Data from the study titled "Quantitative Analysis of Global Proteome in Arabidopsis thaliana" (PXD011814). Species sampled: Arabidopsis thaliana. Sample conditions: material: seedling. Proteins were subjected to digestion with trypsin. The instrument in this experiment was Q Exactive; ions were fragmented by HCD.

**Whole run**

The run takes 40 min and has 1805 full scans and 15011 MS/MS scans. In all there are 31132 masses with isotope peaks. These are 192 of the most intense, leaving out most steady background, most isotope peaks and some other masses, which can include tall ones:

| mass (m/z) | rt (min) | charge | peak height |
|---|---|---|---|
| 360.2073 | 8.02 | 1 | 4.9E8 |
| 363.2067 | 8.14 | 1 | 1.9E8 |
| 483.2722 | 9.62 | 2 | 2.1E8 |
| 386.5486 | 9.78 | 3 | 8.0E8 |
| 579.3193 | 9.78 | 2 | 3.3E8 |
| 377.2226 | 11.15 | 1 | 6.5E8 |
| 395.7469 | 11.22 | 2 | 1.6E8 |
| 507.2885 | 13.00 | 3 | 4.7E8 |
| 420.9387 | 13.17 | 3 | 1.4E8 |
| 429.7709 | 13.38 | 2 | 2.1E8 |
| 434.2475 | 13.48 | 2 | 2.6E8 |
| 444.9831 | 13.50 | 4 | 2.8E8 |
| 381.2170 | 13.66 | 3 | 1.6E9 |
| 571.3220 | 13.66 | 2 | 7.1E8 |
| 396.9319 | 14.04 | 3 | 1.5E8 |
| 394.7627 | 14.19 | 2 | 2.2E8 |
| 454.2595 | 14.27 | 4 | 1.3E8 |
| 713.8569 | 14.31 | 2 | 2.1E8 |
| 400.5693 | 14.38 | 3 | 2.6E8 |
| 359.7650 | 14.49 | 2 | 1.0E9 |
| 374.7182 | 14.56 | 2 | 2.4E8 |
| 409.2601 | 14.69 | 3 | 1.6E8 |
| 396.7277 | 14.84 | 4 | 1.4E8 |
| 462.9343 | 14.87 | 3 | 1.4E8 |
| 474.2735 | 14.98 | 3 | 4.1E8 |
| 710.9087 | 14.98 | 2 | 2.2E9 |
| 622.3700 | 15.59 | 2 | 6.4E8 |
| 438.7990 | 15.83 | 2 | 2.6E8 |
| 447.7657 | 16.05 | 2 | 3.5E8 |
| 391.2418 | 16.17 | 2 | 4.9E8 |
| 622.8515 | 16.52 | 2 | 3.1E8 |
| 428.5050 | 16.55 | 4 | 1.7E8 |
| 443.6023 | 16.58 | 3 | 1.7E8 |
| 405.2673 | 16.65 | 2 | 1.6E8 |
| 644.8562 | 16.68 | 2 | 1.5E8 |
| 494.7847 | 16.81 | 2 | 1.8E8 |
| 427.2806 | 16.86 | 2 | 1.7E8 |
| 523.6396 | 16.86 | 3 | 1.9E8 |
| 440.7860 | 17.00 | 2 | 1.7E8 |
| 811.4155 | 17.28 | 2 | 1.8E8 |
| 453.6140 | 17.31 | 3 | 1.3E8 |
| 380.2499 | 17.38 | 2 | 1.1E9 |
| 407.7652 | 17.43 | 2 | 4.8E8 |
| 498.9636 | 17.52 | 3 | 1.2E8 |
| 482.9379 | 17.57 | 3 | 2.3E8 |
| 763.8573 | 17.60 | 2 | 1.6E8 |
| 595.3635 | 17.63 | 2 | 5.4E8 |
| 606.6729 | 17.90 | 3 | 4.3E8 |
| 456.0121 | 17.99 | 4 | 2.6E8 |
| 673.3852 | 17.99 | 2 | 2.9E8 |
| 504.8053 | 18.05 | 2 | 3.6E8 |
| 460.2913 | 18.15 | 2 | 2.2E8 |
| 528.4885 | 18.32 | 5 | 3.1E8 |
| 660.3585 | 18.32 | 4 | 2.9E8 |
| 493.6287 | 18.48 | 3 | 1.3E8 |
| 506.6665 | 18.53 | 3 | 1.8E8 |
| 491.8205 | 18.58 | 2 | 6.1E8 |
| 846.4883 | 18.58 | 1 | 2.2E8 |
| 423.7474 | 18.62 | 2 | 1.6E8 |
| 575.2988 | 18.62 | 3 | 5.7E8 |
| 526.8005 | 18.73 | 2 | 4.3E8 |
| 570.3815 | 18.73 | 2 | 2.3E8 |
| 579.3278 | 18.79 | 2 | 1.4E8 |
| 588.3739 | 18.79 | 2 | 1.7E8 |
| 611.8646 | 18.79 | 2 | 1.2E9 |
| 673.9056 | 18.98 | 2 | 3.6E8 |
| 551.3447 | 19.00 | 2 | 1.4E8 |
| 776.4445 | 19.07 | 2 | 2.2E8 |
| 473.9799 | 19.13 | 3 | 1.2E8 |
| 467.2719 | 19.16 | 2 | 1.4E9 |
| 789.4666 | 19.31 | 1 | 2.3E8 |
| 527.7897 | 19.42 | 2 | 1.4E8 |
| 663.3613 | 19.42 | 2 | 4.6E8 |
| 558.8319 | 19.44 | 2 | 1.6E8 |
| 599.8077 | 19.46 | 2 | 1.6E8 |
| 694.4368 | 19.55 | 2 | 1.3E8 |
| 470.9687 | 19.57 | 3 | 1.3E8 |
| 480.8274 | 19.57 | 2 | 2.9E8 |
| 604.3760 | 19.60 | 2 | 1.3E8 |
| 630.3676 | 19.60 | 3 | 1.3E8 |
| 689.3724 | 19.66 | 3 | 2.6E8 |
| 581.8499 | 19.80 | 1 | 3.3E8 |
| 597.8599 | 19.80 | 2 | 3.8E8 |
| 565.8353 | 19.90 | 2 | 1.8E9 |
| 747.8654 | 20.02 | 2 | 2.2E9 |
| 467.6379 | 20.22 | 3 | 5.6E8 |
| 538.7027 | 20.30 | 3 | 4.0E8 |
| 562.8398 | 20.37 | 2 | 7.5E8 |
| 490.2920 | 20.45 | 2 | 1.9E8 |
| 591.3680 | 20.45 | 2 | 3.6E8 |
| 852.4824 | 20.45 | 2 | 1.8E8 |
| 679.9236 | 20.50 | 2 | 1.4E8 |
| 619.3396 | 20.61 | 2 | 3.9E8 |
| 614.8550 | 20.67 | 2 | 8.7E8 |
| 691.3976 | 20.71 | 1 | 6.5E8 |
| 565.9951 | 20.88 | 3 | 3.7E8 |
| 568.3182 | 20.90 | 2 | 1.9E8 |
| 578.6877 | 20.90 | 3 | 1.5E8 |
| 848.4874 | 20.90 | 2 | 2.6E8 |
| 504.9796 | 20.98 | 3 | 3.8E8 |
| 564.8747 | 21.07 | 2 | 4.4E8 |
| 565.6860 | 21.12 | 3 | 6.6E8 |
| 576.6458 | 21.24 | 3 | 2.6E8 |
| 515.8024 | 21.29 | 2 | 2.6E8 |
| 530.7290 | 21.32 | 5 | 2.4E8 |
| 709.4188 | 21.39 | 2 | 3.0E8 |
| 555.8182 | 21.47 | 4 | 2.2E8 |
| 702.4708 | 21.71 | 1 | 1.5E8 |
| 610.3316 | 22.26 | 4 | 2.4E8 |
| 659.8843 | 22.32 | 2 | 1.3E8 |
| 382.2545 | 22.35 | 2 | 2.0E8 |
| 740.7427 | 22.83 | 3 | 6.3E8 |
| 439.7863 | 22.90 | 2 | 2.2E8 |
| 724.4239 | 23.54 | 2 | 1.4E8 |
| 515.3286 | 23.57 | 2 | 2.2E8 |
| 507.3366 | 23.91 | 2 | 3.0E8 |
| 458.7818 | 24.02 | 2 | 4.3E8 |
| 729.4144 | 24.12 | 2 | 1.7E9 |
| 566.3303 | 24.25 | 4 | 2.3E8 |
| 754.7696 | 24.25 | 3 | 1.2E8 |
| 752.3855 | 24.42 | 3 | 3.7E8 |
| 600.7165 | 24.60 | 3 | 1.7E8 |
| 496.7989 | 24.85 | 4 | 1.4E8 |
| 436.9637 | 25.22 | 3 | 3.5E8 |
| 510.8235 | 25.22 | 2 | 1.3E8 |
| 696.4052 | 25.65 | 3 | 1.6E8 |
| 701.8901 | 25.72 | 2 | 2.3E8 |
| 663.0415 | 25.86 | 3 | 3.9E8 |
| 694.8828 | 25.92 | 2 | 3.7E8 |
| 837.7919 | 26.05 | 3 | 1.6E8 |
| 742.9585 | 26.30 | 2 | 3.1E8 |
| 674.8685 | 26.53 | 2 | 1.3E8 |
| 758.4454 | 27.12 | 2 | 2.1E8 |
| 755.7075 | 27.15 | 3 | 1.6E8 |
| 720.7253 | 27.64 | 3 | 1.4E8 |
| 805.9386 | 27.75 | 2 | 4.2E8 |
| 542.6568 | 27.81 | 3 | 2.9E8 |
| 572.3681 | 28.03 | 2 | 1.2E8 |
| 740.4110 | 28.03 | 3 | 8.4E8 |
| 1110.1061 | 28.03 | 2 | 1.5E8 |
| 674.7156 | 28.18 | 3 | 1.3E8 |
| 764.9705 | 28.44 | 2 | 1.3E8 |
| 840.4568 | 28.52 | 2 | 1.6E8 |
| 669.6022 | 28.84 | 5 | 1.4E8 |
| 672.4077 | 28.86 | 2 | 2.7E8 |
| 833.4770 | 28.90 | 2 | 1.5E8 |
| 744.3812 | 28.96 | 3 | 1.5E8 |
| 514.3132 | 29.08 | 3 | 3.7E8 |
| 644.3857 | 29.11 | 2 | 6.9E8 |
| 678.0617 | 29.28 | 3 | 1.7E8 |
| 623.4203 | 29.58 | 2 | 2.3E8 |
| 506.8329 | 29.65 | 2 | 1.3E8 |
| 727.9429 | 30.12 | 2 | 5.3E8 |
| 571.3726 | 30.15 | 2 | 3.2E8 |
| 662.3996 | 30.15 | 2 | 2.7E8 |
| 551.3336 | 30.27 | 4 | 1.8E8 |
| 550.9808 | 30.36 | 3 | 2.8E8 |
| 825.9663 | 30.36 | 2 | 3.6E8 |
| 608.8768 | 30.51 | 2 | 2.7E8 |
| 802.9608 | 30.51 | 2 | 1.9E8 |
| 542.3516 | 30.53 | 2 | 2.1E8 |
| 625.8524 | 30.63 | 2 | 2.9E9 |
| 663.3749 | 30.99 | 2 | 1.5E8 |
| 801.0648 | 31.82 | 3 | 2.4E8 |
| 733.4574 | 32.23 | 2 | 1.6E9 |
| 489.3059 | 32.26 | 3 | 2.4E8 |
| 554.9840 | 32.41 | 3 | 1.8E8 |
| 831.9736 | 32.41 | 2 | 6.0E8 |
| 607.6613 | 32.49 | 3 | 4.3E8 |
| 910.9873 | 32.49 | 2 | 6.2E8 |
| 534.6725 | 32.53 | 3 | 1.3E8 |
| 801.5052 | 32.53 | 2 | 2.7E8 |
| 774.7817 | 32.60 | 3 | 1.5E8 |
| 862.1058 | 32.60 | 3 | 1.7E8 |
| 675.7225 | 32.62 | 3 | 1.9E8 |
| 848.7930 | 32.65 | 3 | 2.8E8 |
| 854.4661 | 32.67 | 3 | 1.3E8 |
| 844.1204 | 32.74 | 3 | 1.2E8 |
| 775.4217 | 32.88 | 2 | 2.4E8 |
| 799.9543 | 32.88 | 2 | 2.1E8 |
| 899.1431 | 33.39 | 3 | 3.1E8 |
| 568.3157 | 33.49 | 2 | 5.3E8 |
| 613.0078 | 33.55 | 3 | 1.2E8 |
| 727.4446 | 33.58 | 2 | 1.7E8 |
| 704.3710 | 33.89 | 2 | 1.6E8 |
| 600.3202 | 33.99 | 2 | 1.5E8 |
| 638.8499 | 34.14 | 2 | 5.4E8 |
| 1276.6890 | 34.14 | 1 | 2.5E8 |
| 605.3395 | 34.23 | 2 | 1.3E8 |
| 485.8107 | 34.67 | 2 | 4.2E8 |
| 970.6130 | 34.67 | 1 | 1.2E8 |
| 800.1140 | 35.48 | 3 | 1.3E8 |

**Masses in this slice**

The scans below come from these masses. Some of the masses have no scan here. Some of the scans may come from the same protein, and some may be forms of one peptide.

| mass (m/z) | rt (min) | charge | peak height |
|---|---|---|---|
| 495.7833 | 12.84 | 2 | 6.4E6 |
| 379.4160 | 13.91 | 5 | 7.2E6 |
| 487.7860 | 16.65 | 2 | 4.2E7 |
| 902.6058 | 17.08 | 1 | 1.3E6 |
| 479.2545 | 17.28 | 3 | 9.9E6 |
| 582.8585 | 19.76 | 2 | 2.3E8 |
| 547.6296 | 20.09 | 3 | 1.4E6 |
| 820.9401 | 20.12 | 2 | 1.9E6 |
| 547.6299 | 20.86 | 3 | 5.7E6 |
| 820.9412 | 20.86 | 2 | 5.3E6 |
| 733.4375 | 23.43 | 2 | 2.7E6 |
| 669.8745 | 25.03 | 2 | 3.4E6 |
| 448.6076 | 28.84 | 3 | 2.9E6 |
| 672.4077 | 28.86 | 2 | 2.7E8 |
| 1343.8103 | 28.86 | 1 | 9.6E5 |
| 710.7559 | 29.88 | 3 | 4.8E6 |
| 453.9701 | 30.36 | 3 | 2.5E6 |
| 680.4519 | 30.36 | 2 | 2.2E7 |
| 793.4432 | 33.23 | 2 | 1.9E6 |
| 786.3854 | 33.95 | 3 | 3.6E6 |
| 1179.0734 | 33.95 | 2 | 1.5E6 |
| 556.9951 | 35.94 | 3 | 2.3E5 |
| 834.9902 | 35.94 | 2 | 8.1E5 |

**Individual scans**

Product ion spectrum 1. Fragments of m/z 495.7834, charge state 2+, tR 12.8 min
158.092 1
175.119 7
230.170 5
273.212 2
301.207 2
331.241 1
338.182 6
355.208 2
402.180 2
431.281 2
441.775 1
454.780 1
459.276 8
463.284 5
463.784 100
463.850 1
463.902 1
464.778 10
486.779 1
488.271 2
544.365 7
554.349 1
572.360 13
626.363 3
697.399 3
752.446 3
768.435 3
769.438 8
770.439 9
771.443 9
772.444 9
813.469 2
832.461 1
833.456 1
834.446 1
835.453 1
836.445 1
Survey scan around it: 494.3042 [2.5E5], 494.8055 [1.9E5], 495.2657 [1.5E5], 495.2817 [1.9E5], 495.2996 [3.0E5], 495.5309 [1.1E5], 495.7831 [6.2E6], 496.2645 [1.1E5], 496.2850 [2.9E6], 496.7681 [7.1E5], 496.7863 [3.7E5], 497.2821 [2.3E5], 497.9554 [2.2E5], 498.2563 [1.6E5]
First choice: (tmt)-AGTIPM(ox)R
Estimated confidence: almost certain, 98%
Protein: Large ribosomal subunit protein uL3c (RPL3A, Q9SKX4)
Peaks accounted for: y1 = 175.119, b1 = 301.207, b3 = 459.276, b4 = 572.360, y1-NH3 = 158.092, y3-CH4SO = 355.208, y3-NH3 = 402.180, y6-CH4SO = 626.363, b4-H2O = 554.349, b6-CH4SO = 752.446, a1 = 273.212, a3 = 431.281, a4 = 544.365, prec-CH4SO++ = 463.784, prec-H2O++ = 486.779, cleaved tag = 230.170

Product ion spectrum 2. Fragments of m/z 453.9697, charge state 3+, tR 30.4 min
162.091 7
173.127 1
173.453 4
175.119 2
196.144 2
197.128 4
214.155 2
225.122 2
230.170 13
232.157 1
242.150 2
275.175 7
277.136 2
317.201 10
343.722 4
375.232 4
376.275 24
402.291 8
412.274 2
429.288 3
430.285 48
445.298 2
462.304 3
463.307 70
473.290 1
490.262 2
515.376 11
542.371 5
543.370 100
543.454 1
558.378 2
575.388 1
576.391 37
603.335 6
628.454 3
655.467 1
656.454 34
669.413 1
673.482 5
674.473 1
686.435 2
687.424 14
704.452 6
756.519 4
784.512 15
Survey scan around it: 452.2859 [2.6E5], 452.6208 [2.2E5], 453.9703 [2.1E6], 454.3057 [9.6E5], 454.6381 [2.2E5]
First choice: (tmt)-SLLLQLSK(tmt)
Estimated confidence: almost certain, 99%
Protein: LOW protein: ammonium transporter 1-like protein (C24_LOCUS23720, A0A5S9Y9A0)
Peaks accounted for: y1 = 376.275, y2 = 463.307, y2++ = 232.157, y3 = 576.391, y4 = 704.452, b1 = 317.201, b2 = 430.285, b3 = 543.370, b4 = 656.454, b5 = 784.512, y2-H2O = 445.298, y3-H2O = 558.378, y4-H2O = 686.435, y4-NH3 = 687.424, y4-H2O++ = 343.722, b2-H2O = 412.274, a2 = 402.291, a3 = 515.376, a5 = 756.519, internal LQ-CO = 214.155, internal LQ = 242.150, cleaved tag = 230.170

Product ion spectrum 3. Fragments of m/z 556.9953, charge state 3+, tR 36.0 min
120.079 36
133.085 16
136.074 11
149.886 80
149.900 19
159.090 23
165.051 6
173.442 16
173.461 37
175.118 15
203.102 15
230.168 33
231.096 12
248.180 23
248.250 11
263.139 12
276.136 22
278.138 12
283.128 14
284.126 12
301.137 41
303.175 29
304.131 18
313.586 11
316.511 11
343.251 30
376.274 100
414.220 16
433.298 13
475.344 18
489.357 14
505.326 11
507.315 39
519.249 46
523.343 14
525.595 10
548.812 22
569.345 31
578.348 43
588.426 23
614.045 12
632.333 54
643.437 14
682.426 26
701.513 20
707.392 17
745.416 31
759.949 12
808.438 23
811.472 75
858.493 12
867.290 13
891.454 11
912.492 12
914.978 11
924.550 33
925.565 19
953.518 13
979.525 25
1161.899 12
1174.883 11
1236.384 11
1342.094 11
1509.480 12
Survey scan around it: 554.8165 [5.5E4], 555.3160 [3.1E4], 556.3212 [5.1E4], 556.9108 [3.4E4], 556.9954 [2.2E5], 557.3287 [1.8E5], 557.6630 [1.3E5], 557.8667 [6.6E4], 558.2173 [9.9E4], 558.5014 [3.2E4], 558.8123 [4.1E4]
First choice: (tmt)-LPELEILLTDGAR
Estimated confidence: almost certain, 99%
Protein: LOW protein: ammonium transporter 1-like protein (C24_LOCUS23720, A0A5S9Y9A0)
Peaks accounted for: y1 = 175.118, y3 = 303.175, y5 = 519.249, y6 = 632.333, y7 = 745.416, y8 = 858.493, b1 = 343.251, b3 = 569.345, b4 = 682.426, b5 = 811.472, b6 = 924.550, cleaved tag = 230.168

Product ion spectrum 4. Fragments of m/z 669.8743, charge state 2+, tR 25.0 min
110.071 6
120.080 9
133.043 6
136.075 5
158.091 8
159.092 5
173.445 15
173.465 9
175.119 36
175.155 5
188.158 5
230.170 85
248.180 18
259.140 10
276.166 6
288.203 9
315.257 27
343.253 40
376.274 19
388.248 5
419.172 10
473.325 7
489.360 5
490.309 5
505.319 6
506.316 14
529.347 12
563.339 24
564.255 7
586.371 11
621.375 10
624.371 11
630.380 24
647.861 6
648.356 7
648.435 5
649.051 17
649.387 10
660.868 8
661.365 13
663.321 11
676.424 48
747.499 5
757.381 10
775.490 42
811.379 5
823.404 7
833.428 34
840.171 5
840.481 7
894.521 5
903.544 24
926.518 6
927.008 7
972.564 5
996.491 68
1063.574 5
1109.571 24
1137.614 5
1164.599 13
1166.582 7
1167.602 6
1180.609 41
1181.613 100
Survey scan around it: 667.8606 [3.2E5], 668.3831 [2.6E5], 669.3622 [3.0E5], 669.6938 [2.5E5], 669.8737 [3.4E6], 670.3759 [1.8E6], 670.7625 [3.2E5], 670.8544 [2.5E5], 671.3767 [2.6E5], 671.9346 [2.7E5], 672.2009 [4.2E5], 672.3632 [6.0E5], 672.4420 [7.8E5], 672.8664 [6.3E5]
First choice: (tmt)-LYGLVQC(cam)TR
Estimated confidence: almost certain, 99%
Protein: Cysteine-rich repeat secretory protein 38 (CRRSP38, Q9LRJ9)
Peaks accounted for: y1 = 175.119, y2 = 276.166, y4 = 564.255, y5 = 663.321, y7 = 833.428, y8 = 996.491, b1 = 343.253, b2 = 506.316, b3 = 563.339, b4 = 676.424, b5 = 775.490, b6 = 903.544, b7 = 1063.574, y1-NH3 = 158.091, y2-NH3 = 259.140, y3-NH3 = 419.172, a1 = 315.257, a5 = 747.499, prec-H2O++ = 660.868, prec-NH3++ = 661.365, imm(C(cam)) = 133.043, imm(Y) = 136.075, cleaved tag = 230.170

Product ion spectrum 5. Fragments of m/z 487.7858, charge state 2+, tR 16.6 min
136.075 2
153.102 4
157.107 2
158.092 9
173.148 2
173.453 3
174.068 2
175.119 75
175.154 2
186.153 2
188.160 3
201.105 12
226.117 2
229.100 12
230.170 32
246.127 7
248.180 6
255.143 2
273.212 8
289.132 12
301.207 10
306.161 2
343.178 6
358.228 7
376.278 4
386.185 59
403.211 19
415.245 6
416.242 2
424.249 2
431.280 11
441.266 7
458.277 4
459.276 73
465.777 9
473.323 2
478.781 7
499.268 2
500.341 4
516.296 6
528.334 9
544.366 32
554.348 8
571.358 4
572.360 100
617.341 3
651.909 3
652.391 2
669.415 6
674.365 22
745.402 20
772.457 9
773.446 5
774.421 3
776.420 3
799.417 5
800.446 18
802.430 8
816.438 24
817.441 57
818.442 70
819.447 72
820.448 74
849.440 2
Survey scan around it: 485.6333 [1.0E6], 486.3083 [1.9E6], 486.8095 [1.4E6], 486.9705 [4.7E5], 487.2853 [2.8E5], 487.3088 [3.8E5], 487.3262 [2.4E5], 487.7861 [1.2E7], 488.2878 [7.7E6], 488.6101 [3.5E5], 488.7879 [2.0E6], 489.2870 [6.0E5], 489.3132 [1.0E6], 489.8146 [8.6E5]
Relative to scan 1, this peptide measures about 16.00 Da lighter. The peaks in common include that scan's b1, b3, b4 and y1.
First choice: (tmt)-AGTIPMR
Estimated confidence: almost certain, 99%
Protein: Large ribosomal subunit protein uL3c (RPL3A, Q9SKX4)
Peaks accounted for: y1 = 175.119, y2 = 306.161, y3 = 403.211, y4 = 516.296, y5 = 617.341, y6 = 674.365, b1 = 301.207, b2 = 358.228, b3 = 459.276, b4 = 572.360, b5 = 669.415, b6 = 800.446, y1-H2O = 157.107, y1-NH3 = 158.092, y2-NH3 = 289.132, y3-NH3 = 386.185, y4-NH3 = 499.268, b3-H2O = 441.266, b4-H2O = 554.348, a1 = 273.212, a3 = 431.280, a4 = 544.366, a6 = 772.457, prec-H2O++ = 478.781, internal PM-CO = 201.105, internal PM = 229.100, cleaved tag = 230.170

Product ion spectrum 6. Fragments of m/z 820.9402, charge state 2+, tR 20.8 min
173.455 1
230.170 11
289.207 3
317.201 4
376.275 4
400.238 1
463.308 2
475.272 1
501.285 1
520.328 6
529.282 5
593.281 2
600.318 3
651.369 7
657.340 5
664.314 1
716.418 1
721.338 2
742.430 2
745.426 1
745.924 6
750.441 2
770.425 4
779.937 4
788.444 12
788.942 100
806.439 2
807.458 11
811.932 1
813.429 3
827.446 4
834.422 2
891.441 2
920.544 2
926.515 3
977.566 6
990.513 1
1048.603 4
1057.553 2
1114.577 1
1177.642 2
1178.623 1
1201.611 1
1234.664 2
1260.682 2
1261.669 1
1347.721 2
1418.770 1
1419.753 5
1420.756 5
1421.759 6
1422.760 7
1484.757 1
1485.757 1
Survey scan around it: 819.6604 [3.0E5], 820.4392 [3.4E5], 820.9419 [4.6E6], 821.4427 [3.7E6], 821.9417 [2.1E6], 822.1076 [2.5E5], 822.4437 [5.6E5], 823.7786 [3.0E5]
First choice: (tmt)-SM(ox)EAGIGVMGSK(tmt)
Estimated confidence: almost certain, 99%
Protein: Large ribosomal subunit protein uL3c (RPL3A, Q9SKX4)
Peaks accounted for: y1 = 376.275, y2 = 463.308, y3 = 520.328, y4 = 651.369, y5 = 750.441, y6 = 807.458, y7 = 920.544, y8 = 977.566, y9 = 1048.603, y10 = 1177.642, b1 = 317.201, b3 = 593.281, b4 = 664.314, b5 = 721.338, b6 = 834.422, b7 = 891.441, b8 = 990.513, y11-CH4SO = 1260.682, b2-CH4SO = 400.238, b3-CH4SO = 529.282, b4-CH4SO = 600.318, b5-CH4SO = 657.340, b6-CH4SO = 770.425, b7-CH4SO = 827.446, b8-CH4SO = 926.515, b9-CH4SO = 1057.553, b10-CH4SO = 1114.577, b11-CH4SO = 1201.611, a1 = 289.207, prec-CH4SO++ = 788.942, prec-H2O++ = 811.932, cleaved tag = 230.170

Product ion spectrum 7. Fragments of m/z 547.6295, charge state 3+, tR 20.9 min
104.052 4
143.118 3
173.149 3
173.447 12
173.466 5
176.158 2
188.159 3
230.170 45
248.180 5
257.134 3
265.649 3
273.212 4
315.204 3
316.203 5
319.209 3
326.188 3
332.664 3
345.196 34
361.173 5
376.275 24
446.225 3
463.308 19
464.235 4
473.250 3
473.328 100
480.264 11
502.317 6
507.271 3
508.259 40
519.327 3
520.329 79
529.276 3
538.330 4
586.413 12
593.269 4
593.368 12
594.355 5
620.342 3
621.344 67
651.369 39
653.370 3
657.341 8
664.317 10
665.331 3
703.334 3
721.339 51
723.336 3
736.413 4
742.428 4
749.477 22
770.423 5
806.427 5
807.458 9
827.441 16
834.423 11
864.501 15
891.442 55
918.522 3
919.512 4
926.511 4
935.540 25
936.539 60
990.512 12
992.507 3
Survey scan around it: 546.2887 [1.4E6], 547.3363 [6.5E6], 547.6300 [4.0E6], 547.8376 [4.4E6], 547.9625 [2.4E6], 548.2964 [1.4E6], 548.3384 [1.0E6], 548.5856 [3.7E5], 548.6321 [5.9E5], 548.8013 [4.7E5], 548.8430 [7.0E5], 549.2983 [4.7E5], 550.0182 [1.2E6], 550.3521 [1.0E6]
Same neutral mass as scan 6, in a different charge state and at about the same time. The peaks in common include that scan's b6, b7, b8, y1, y2, y3, y4 and y6.
First choice: (tmt)-SM(ox)EAGIGVMGSK(tmt)
Estimated confidence: almost certain, 99%
Protein: Large ribosomal subunit protein uL3c (RPL3A, Q9SKX4)
Peaks accounted for: y1 = 376.275, y2 = 463.308, y3 = 520.329, y4 = 651.369, y4++ = 326.188, y6 = 807.458, b2 = 464.235, b4 = 664.317, b5 = 721.339, b6 = 834.423, b7 = 891.442, b8 = 990.512, y3-H2O = 502.317, b2-H2O = 446.225, b5-CH4SO = 657.341, b5-H2O = 703.334, b6-CH4SO = 770.423, b7-CH4SO = 827.441, b8-CH4SO = 926.511, a6 = 806.427, imm(M) = 104.052, cleaved tag = 230.170

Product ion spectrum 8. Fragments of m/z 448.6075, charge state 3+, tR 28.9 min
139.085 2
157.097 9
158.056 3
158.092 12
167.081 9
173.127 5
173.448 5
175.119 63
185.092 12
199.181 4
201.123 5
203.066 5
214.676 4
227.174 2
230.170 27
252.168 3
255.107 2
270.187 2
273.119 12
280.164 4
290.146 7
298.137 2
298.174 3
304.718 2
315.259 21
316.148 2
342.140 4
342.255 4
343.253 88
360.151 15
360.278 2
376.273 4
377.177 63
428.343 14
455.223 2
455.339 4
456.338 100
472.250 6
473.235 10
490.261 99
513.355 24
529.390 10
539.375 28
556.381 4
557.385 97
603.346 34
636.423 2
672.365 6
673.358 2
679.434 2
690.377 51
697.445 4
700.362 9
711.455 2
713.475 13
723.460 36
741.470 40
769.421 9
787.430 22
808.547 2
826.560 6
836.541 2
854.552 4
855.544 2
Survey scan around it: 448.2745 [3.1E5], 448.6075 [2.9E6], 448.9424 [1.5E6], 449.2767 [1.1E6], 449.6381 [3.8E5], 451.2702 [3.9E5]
First choice: (tmt)-LITPSILSDR
Estimated confidence: almost certain, 99%
Protein: Small ribosomal subunit protein eS25x (RPS25D, Q8GYL5) (or a close relative)
Peaks accounted for: y1 = 175.119, y2 = 290.146, y3 = 377.177, y4 = 490.261, y5 = 603.346, y6 = 690.377, y7 = 787.430, b1 = 343.253, b2 = 456.338, b3 = 557.385, b5 = 741.470, b6 = 854.552, y1-NH3 = 158.092, y2-NH3 = 273.119, y3-NH3 = 360.151, y4-H2O = 472.250, y4-NH3 = 473.235, y6-H2O = 672.365, y7-H2O = 769.421, b3-H2O = 539.375, b4-H2O = 636.423, b5-H2O = 723.460, b6-H2O = 836.541, a1 = 315.259, a2 = 428.343, a3 = 529.390, a5 = 713.475, a6 = 826.560, internal PS-CO = 157.097, internal PS-H2O = 167.081, internal SI-CO = 173.127, internal PS = 185.092, internal IL-CO = 199.181, internal SI = 201.123, internal SD = 203.066, internal IL = 227.174, internal PSI-H2O = 280.164, internal LSD-H2O = 298.137, internal PSI = 298.174, internal LSD = 316.148, cleaved tag = 230.170

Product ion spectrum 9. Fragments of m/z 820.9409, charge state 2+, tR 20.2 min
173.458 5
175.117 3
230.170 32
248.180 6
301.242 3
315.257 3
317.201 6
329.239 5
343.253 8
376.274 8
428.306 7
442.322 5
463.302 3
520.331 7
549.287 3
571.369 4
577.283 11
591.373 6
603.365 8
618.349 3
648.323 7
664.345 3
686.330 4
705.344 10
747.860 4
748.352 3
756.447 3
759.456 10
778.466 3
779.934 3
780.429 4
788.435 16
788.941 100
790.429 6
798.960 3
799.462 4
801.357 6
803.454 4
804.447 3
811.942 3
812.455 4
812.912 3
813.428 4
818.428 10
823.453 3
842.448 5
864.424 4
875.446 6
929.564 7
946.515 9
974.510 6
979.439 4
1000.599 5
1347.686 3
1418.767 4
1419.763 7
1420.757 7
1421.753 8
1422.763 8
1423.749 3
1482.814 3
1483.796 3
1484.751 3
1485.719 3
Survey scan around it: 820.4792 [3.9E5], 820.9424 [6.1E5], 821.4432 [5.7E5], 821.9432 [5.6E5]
The same neutral mass as scan 7, at another charge. A modification may sit on another residue here, which would move the fragments between the two sites. Recurring here: that scan's y1, y2 and y3.
First choice: (tmt)-SMEAGIGVM(ox)GSK(tmt)
Estimated confidence: almost certain, 99%
Protein: Large ribosomal subunit protein uL3c (RPL3A, Q9SKX4)
Peaks accounted for: y1 = 376.274, y2 = 463.302, y3 = 520.331, y6 = 823.453, b1 = 317.201, b3 = 577.283, b4 = 648.323, b5 = 705.344, b6 = 818.428, b7 = 875.446, b8 = 974.510, y4-CH4SO = 603.365, y6-CH4SO = 759.456, y8-CH4SO = 929.564, y9-CH4SO = 1000.599, a3 = 549.287, a6 = 790.429, a8 = 946.515, prec-CH4SO++ = 788.941, prec-H2O++ = 811.942, cleaved tag = 230.170

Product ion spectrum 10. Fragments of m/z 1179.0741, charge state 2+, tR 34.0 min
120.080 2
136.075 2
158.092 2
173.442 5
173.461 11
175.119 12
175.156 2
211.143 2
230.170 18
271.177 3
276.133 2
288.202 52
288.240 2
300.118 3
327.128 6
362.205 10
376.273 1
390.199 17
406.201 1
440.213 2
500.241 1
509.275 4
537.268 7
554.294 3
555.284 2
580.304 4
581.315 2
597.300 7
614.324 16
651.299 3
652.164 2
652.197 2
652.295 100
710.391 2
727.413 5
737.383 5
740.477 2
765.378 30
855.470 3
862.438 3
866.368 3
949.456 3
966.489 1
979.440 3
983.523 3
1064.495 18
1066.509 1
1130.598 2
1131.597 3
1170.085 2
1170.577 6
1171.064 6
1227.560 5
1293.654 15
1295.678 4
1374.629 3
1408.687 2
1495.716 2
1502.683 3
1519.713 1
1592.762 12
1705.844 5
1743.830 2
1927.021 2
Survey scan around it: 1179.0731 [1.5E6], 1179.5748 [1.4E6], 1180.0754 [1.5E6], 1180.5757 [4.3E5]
First choice: (tmt)-C(cam)FDLPSDYFQQLPNDLR
Estimated confidence: almost certain, 99%
Protein: LOW protein: ammonium transporter 1-like protein (C24_LOCUS23720, A0A5S9Y9A0)
Peaks accounted for: y1 = 175.119, y2 = 288.202, y5 = 614.324, y6 = 727.413, y7 = 855.470, y8 = 983.523, y9 = 1130.598, y10 = 1293.654, y11 = 1408.687, y12 = 1495.716, y13 = 1592.762, y14 = 1705.844, b1 = 390.199, b2 = 537.268, b3 = 652.295, b4 = 765.378, b5 = 862.438, b6 = 949.456, b7 = 1064.495, b8 = 1227.560, b9 = 1374.629, b10 = 1502.683, b12 = 1743.830, y1-NH3 = 158.092, y2-NH3 = 271.177, y4-NH3 = 500.241, y5-NH3 = 597.300, y6-NH3 = 710.391, y8-NH3 = 966.489, a1 = 362.205, a2 = 509.275, a4 = 737.383, prec-H2O++ = 1170.085, prec-NH3++ = 1170.577, internal LP = 211.143, internal FQ = 276.133, internal PSD = 300.118, internal PND = 327.128, internal LPND = 440.213, imm(F) = 120.080, imm(Y) = 136.075, cleaved tag = 230.170, y9 isotope = 1131.597

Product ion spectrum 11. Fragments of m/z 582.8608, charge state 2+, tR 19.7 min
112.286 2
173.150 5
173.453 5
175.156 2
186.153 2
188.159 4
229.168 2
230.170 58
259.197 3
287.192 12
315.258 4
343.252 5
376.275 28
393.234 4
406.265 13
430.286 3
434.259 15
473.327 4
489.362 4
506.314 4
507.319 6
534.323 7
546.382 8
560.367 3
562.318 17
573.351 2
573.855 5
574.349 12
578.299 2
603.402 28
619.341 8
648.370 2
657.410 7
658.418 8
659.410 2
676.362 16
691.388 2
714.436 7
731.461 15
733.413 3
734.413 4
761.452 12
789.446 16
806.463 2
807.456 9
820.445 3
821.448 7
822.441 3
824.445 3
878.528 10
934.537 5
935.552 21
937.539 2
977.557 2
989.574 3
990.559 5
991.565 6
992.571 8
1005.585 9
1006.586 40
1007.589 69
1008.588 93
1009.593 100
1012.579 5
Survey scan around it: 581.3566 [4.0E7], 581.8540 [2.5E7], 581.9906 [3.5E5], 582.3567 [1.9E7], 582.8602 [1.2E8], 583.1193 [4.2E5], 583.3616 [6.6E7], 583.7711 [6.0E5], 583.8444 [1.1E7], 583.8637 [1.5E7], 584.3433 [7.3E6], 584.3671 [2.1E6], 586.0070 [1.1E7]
First choice: (tmt)-GFQGGIK(tmt)
Estimated confidence: almost certain, 99%
Protein: Large ribosomal subunit protein uL3c (RPL3A, Q9SKX4)
Peaks accounted for: y1 = 376.275, y2 = 489.362, y3 = 546.382, y4 = 603.402, y5 = 731.461, y6 = 878.528, b1 = 287.192, b2 = 434.259, b3 = 562.318, b4 = 619.341, b5 = 676.362, b6 = 789.446, y5-NH3 = 714.436, a1 = 259.197, a2 = 406.265, a3 = 534.323, a5 = 648.370, a6 = 761.452, prec-H2O++ = 573.855, prec-NH3++ = 574.349, cleaved tag = 230.170

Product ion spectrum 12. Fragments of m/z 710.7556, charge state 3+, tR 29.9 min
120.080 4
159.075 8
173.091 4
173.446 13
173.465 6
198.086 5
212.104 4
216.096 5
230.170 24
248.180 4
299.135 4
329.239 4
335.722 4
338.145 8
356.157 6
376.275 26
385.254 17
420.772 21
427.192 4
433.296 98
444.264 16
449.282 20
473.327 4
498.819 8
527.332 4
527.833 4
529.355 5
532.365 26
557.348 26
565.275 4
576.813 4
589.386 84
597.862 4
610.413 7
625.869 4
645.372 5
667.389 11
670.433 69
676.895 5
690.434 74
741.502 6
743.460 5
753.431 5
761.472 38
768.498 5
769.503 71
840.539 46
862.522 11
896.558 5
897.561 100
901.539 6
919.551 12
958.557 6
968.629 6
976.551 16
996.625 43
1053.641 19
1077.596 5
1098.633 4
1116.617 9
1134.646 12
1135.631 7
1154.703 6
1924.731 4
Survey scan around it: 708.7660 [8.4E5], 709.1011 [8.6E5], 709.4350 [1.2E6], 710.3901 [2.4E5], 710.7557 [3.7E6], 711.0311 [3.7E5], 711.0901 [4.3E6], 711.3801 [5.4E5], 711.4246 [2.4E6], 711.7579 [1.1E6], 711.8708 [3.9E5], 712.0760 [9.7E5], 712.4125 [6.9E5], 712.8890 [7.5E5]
First choice: (tmt)-VDILVAGVGTGGTATGVGK(tmt)
Estimated confidence: almost certain, 99%
Protein: Bifunctional L-3-cyanoalanine synthase/cysteine synthase D2 (CYSD2, Q9SXS7)
Peaks accounted for: y1 = 376.275, y2 = 433.296, y3 = 532.365, y4 = 589.386, y5 = 690.434, y6 = 761.472, y7 = 862.522, y9 = 976.551, b1 = 329.239, b2 = 444.264, b3 = 557.348, b4 = 670.433, b5 = 769.503, b6 = 840.539, b7 = 897.561, b8 = 996.625, b9 = 1053.641, b10 = 1154.703, y6-H2O = 743.460, y8-H2O = 901.539, y9-H2O = 958.557, y11-H2O = 1116.617, a3 = 529.355, a5 = 741.502, a8 = 968.629, internal GT = 159.075, internal TA = 173.091, internal GTG-H2O = 198.086, internal GTG = 216.096, cleaved tag = 230.170

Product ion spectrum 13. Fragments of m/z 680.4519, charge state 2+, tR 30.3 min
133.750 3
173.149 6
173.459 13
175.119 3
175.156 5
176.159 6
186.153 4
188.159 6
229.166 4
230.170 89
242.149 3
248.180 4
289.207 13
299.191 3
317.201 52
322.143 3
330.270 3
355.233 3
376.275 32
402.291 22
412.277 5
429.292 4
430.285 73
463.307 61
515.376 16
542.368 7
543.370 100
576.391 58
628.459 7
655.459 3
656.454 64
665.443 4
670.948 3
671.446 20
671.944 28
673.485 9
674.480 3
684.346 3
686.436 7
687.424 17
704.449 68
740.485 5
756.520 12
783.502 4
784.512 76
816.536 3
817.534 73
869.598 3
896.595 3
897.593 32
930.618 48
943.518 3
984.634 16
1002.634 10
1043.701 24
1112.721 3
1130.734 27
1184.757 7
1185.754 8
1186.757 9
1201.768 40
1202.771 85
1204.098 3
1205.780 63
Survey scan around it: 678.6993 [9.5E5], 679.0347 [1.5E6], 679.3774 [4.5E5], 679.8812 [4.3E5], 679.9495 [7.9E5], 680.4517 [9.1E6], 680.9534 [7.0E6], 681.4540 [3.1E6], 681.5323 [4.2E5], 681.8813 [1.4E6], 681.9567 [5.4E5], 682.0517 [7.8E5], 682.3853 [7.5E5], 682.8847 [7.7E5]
Same neutral mass as scan 2, at another charge and at about the same time. Recurring here: that scan's b2, b3, b4, b5, y1, y2, y3 and y4.
First choice: (tmt)-SLLLQLSK(tmt)
Estimated confidence: almost certain, 99%
Protein: LOW protein: ammonium transporter 1-like protein (C24_LOCUS23720, A0A5S9Y9A0)
Peaks accounted for: y1 = 376.275, y2 = 463.307, y3 = 576.391, y4 = 704.449, y5 = 817.534, y6 = 930.618, y7 = 1043.701, b1 = 317.201, b2 = 430.285, b3 = 543.370, b4 = 656.454, b5 = 784.512, b6 = 897.593, b7 = 984.634, y4-H2O = 686.436, y4-NH3 = 687.424, b2-H2O = 412.277, a1 = 289.207, a2 = 402.291, a3 = 515.376, a4 = 628.459, a5 = 756.520, a6 = 869.598, prec-H2O++ = 671.446, prec-NH3++ = 671.944, internal LQ = 242.149, internal LLQ = 355.233, cleaved tag = 230.170

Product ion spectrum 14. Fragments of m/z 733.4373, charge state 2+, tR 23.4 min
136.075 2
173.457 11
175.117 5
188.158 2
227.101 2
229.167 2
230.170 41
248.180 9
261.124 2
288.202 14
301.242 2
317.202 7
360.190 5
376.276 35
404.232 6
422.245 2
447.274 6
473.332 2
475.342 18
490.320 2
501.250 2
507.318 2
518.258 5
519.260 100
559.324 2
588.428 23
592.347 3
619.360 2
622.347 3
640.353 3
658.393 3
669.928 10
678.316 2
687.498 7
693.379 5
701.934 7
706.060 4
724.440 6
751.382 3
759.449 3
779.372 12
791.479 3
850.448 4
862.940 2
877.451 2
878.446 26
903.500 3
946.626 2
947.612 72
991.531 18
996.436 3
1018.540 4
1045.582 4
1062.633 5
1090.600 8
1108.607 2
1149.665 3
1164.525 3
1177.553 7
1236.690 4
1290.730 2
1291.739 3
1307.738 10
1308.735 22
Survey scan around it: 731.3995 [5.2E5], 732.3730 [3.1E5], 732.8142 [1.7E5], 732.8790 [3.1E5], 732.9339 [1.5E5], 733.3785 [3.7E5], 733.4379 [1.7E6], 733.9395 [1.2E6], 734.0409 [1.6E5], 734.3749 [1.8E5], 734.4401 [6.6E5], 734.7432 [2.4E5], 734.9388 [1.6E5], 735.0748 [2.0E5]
First choice: (tmt)-SSDPYVIVK(tmt)
Estimated confidence: almost certain, 99%
Protein: Protein C2-DOMAIN ABA-RELATED 11 (CAR11, Q9FIK8)
Peaks accounted for: y1 = 376.276, y2 = 475.342, y3 = 588.428, y4 = 687.498, y6 = 947.612, y7 = 1062.633, y8 = 1149.665, b1 = 317.202, b2 = 404.232, b3 = 519.260, b5 = 779.372, b6 = 878.446, b7 = 991.531, b8 = 1090.600, b3-H2O = 501.250, a5 = 751.382, a6 = 850.448, prec-H2O++ = 724.440, internal PY = 261.124, internal PYV = 360.190, imm(Y) = 136.075, cleaved tag = 230.170

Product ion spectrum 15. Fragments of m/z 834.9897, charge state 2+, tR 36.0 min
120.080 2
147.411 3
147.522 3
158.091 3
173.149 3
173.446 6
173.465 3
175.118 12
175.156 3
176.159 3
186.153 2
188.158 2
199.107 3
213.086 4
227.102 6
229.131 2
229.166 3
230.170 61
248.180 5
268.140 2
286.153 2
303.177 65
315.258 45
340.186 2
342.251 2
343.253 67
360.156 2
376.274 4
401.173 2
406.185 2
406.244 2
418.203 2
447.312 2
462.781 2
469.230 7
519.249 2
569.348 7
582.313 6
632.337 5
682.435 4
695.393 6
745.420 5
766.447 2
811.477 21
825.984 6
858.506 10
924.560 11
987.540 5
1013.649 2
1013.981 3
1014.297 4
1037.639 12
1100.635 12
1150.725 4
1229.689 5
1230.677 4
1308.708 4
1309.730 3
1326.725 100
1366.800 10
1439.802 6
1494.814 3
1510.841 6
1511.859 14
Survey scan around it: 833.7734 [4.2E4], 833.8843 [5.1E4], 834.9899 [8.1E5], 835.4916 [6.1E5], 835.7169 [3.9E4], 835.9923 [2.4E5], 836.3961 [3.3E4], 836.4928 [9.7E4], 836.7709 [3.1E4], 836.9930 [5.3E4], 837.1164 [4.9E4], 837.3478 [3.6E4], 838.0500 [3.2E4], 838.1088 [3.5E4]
Same neutral mass as scan 3, at another charge and at about the same time. Recurring here: that scan's b5, b6, y1, y3, y5, y6, y7 and y8.
First choice: (tmt)-LPELEILLTDGAR
Estimated confidence: almost certain, 99%
Protein: LOW protein: ammonium transporter 1-like protein (C24_LOCUS23720, A0A5S9Y9A0)
Peaks accounted for: y1 = 175.118, y3 = 303.177, y4 = 418.203, y5 = 519.249, y6 = 632.337, y7 = 745.420, y8 = 858.506, y9 = 987.540, y10 = 1100.635, y12 = 1326.725, b1 = 343.253, b3 = 569.348, b4 = 682.435, b5 = 811.477, b6 = 924.560, b7 = 1037.639, b8 = 1150.725, b10 = 1366.800, y1-NH3 = 158.091, y2-NH3 = 229.131, y3-NH3 = 286.153, y4-NH3 = 401.173, y12-H2O = 1308.708, a1 = 315.258, prec-H2O++ = 825.984, internal PE-CO = 199.107, internal PE = 227.102, internal PEL = 340.186, internal PELE = 469.230, internal PELEI = 582.313, internal PELEIL = 695.393, cleaved tag = 230.170

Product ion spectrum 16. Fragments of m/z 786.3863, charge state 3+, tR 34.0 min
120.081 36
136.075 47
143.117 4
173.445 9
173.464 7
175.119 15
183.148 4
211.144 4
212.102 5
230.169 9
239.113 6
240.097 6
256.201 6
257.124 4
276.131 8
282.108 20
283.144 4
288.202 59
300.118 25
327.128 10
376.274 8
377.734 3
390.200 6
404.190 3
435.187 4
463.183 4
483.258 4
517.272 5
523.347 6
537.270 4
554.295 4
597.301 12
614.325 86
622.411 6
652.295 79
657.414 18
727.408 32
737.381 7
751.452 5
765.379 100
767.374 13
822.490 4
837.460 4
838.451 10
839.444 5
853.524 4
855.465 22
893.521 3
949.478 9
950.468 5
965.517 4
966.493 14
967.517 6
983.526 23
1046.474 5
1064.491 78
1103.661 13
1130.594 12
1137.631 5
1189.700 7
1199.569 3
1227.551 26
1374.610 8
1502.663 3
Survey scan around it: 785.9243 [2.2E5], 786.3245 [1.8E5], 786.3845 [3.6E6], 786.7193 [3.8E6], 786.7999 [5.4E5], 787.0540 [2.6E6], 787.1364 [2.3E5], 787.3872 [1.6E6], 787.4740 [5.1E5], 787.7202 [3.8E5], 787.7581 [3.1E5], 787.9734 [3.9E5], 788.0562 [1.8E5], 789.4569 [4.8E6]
Same neutral mass as scan 10, in a different charge state and at about the same time. Shared peaks include that scan's b9, y1, y2, y5, y6, y7, y8 and y9.
First choice: (tmt)-C(cam)FDLPSDYFQQLPNDLR
Estimated confidence: almost certain, 99%
Protein: LOW protein: ammonium transporter 1-like protein (C24_LOCUS23720, A0A5S9Y9A0)
Peaks accounted for: y1 = 175.119, y2 = 288.202, y4 = 517.272, y5 = 614.325, y6 = 727.408, y7 = 855.465, y8 = 983.526, y9 = 1130.594, b1 = 390.200, b2 = 537.270, b3 = 652.295, b4 = 765.379, b7 = 1064.491, b8 = 1227.551, b9 = 1374.610, y5-NH3 = 597.301, y7-H2O = 837.460, y8-H2O = 965.517, y8-NH3 = 966.493, y8-H2O++ = 483.258, b7-H2O = 1046.474, a4 = 737.381, internal LP-CO = 183.148, internal LP = 211.144, internal PN = 212.102, internal QQ = 257.124, internal FQ = 276.131, internal PSD-H2O = 282.108, internal PSD = 300.118, internal PND = 327.128, internal FQQ = 404.190, internal PSDY = 463.183, imm(F) = 120.081, imm(Y) = 136.075, cleaved tag = 230.169

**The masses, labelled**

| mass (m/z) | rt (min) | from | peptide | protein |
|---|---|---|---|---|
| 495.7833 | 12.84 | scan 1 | (tmt)-AGTIPM(ox)R | RPL3A |
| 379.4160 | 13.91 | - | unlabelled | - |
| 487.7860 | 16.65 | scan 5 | (tmt)-AGTIPMR | RPL3A |
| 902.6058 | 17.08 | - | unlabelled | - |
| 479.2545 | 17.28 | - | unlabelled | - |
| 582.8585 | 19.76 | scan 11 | (tmt)-GFQGGIK(tmt) | RPL3A |
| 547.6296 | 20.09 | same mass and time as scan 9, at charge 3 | (tmt)-SMEAGIGVM(ox)GSK(tmt) | RPL3A |
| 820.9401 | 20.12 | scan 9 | (tmt)-SMEAGIGVM(ox)GSK(tmt) | RPL3A |
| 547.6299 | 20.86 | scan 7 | (tmt)-SM(ox)EAGIGVMGSK(tmt) | RPL3A |
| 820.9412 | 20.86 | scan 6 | (tmt)-SM(ox)EAGIGVMGSK(tmt) | RPL3A |
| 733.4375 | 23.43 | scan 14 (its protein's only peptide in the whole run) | (tmt)-SSDPYVIVK(tmt) | CAR11 (rests on one peptide) |
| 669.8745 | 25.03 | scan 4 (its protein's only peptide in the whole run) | (tmt)-LYGLVQC(cam)TR | CRRSP38 (rests on one peptide) |
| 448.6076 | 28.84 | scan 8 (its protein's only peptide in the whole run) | (tmt)-LITPSILSDR | RPS25D (or a close relative) (rests on one peptide) |
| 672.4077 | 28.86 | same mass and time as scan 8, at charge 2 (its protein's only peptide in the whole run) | (tmt)-LITPSILSDR | RPS25D (or a close relative) (rests on one peptide) |
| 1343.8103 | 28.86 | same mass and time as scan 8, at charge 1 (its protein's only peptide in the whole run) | (tmt)-LITPSILSDR | RPS25D (or a close relative) (rests on one peptide) |
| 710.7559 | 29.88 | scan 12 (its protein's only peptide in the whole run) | (tmt)-VDILVAGVGTGGTATGVGK(tmt) | CYSD2 (rests on one peptide) |
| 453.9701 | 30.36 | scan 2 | (tmt)-SLLLQLSK(tmt) | LOW protein: ammonium transporter 1-like protein (A0A5S9Y9A0) |
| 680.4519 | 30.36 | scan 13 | (tmt)-SLLLQLSK(tmt) | LOW protein: ammonium transporter 1-like protein (A0A5S9Y9A0) |
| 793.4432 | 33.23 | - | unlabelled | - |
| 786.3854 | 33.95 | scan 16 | (tmt)-C(cam)FDLPSDYFQQLPNDLR | LOW protein: ammonium transporter 1-like protein (A0A5S9Y9A0) |
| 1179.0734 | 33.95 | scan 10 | (tmt)-C(cam)FDLPSDYFQQLPNDLR | LOW protein: ammonium transporter 1-like protein (A0A5S9Y9A0) |
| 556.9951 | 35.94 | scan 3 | (tmt)-LPELEILLTDGAR | LOW protein: ammonium transporter 1-like protein (A0A5S9Y9A0) |
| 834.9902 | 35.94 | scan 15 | (tmt)-LPELEILLTDGAR | LOW protein: ammonium transporter 1-like protein (A0A5S9Y9A0) |

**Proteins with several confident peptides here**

- Scans 1, 5, 6, 7, 9 and 11: 3 peptides of Large ribosomal subunit protein uL3c (RPL3A, Q9SKX4). These scans cover residues 51-62, 126-132 and 173-179 of its 271 residues.
- Scans 2, 3, 10, 13, 15 and 16: 3 peptides of LOW protein: ammonium transporter 1-like protein (C24_LOCUS23720, A0A5S9Y9A0). These scans cover residues 74-98 and 147-159 of its 309 residues.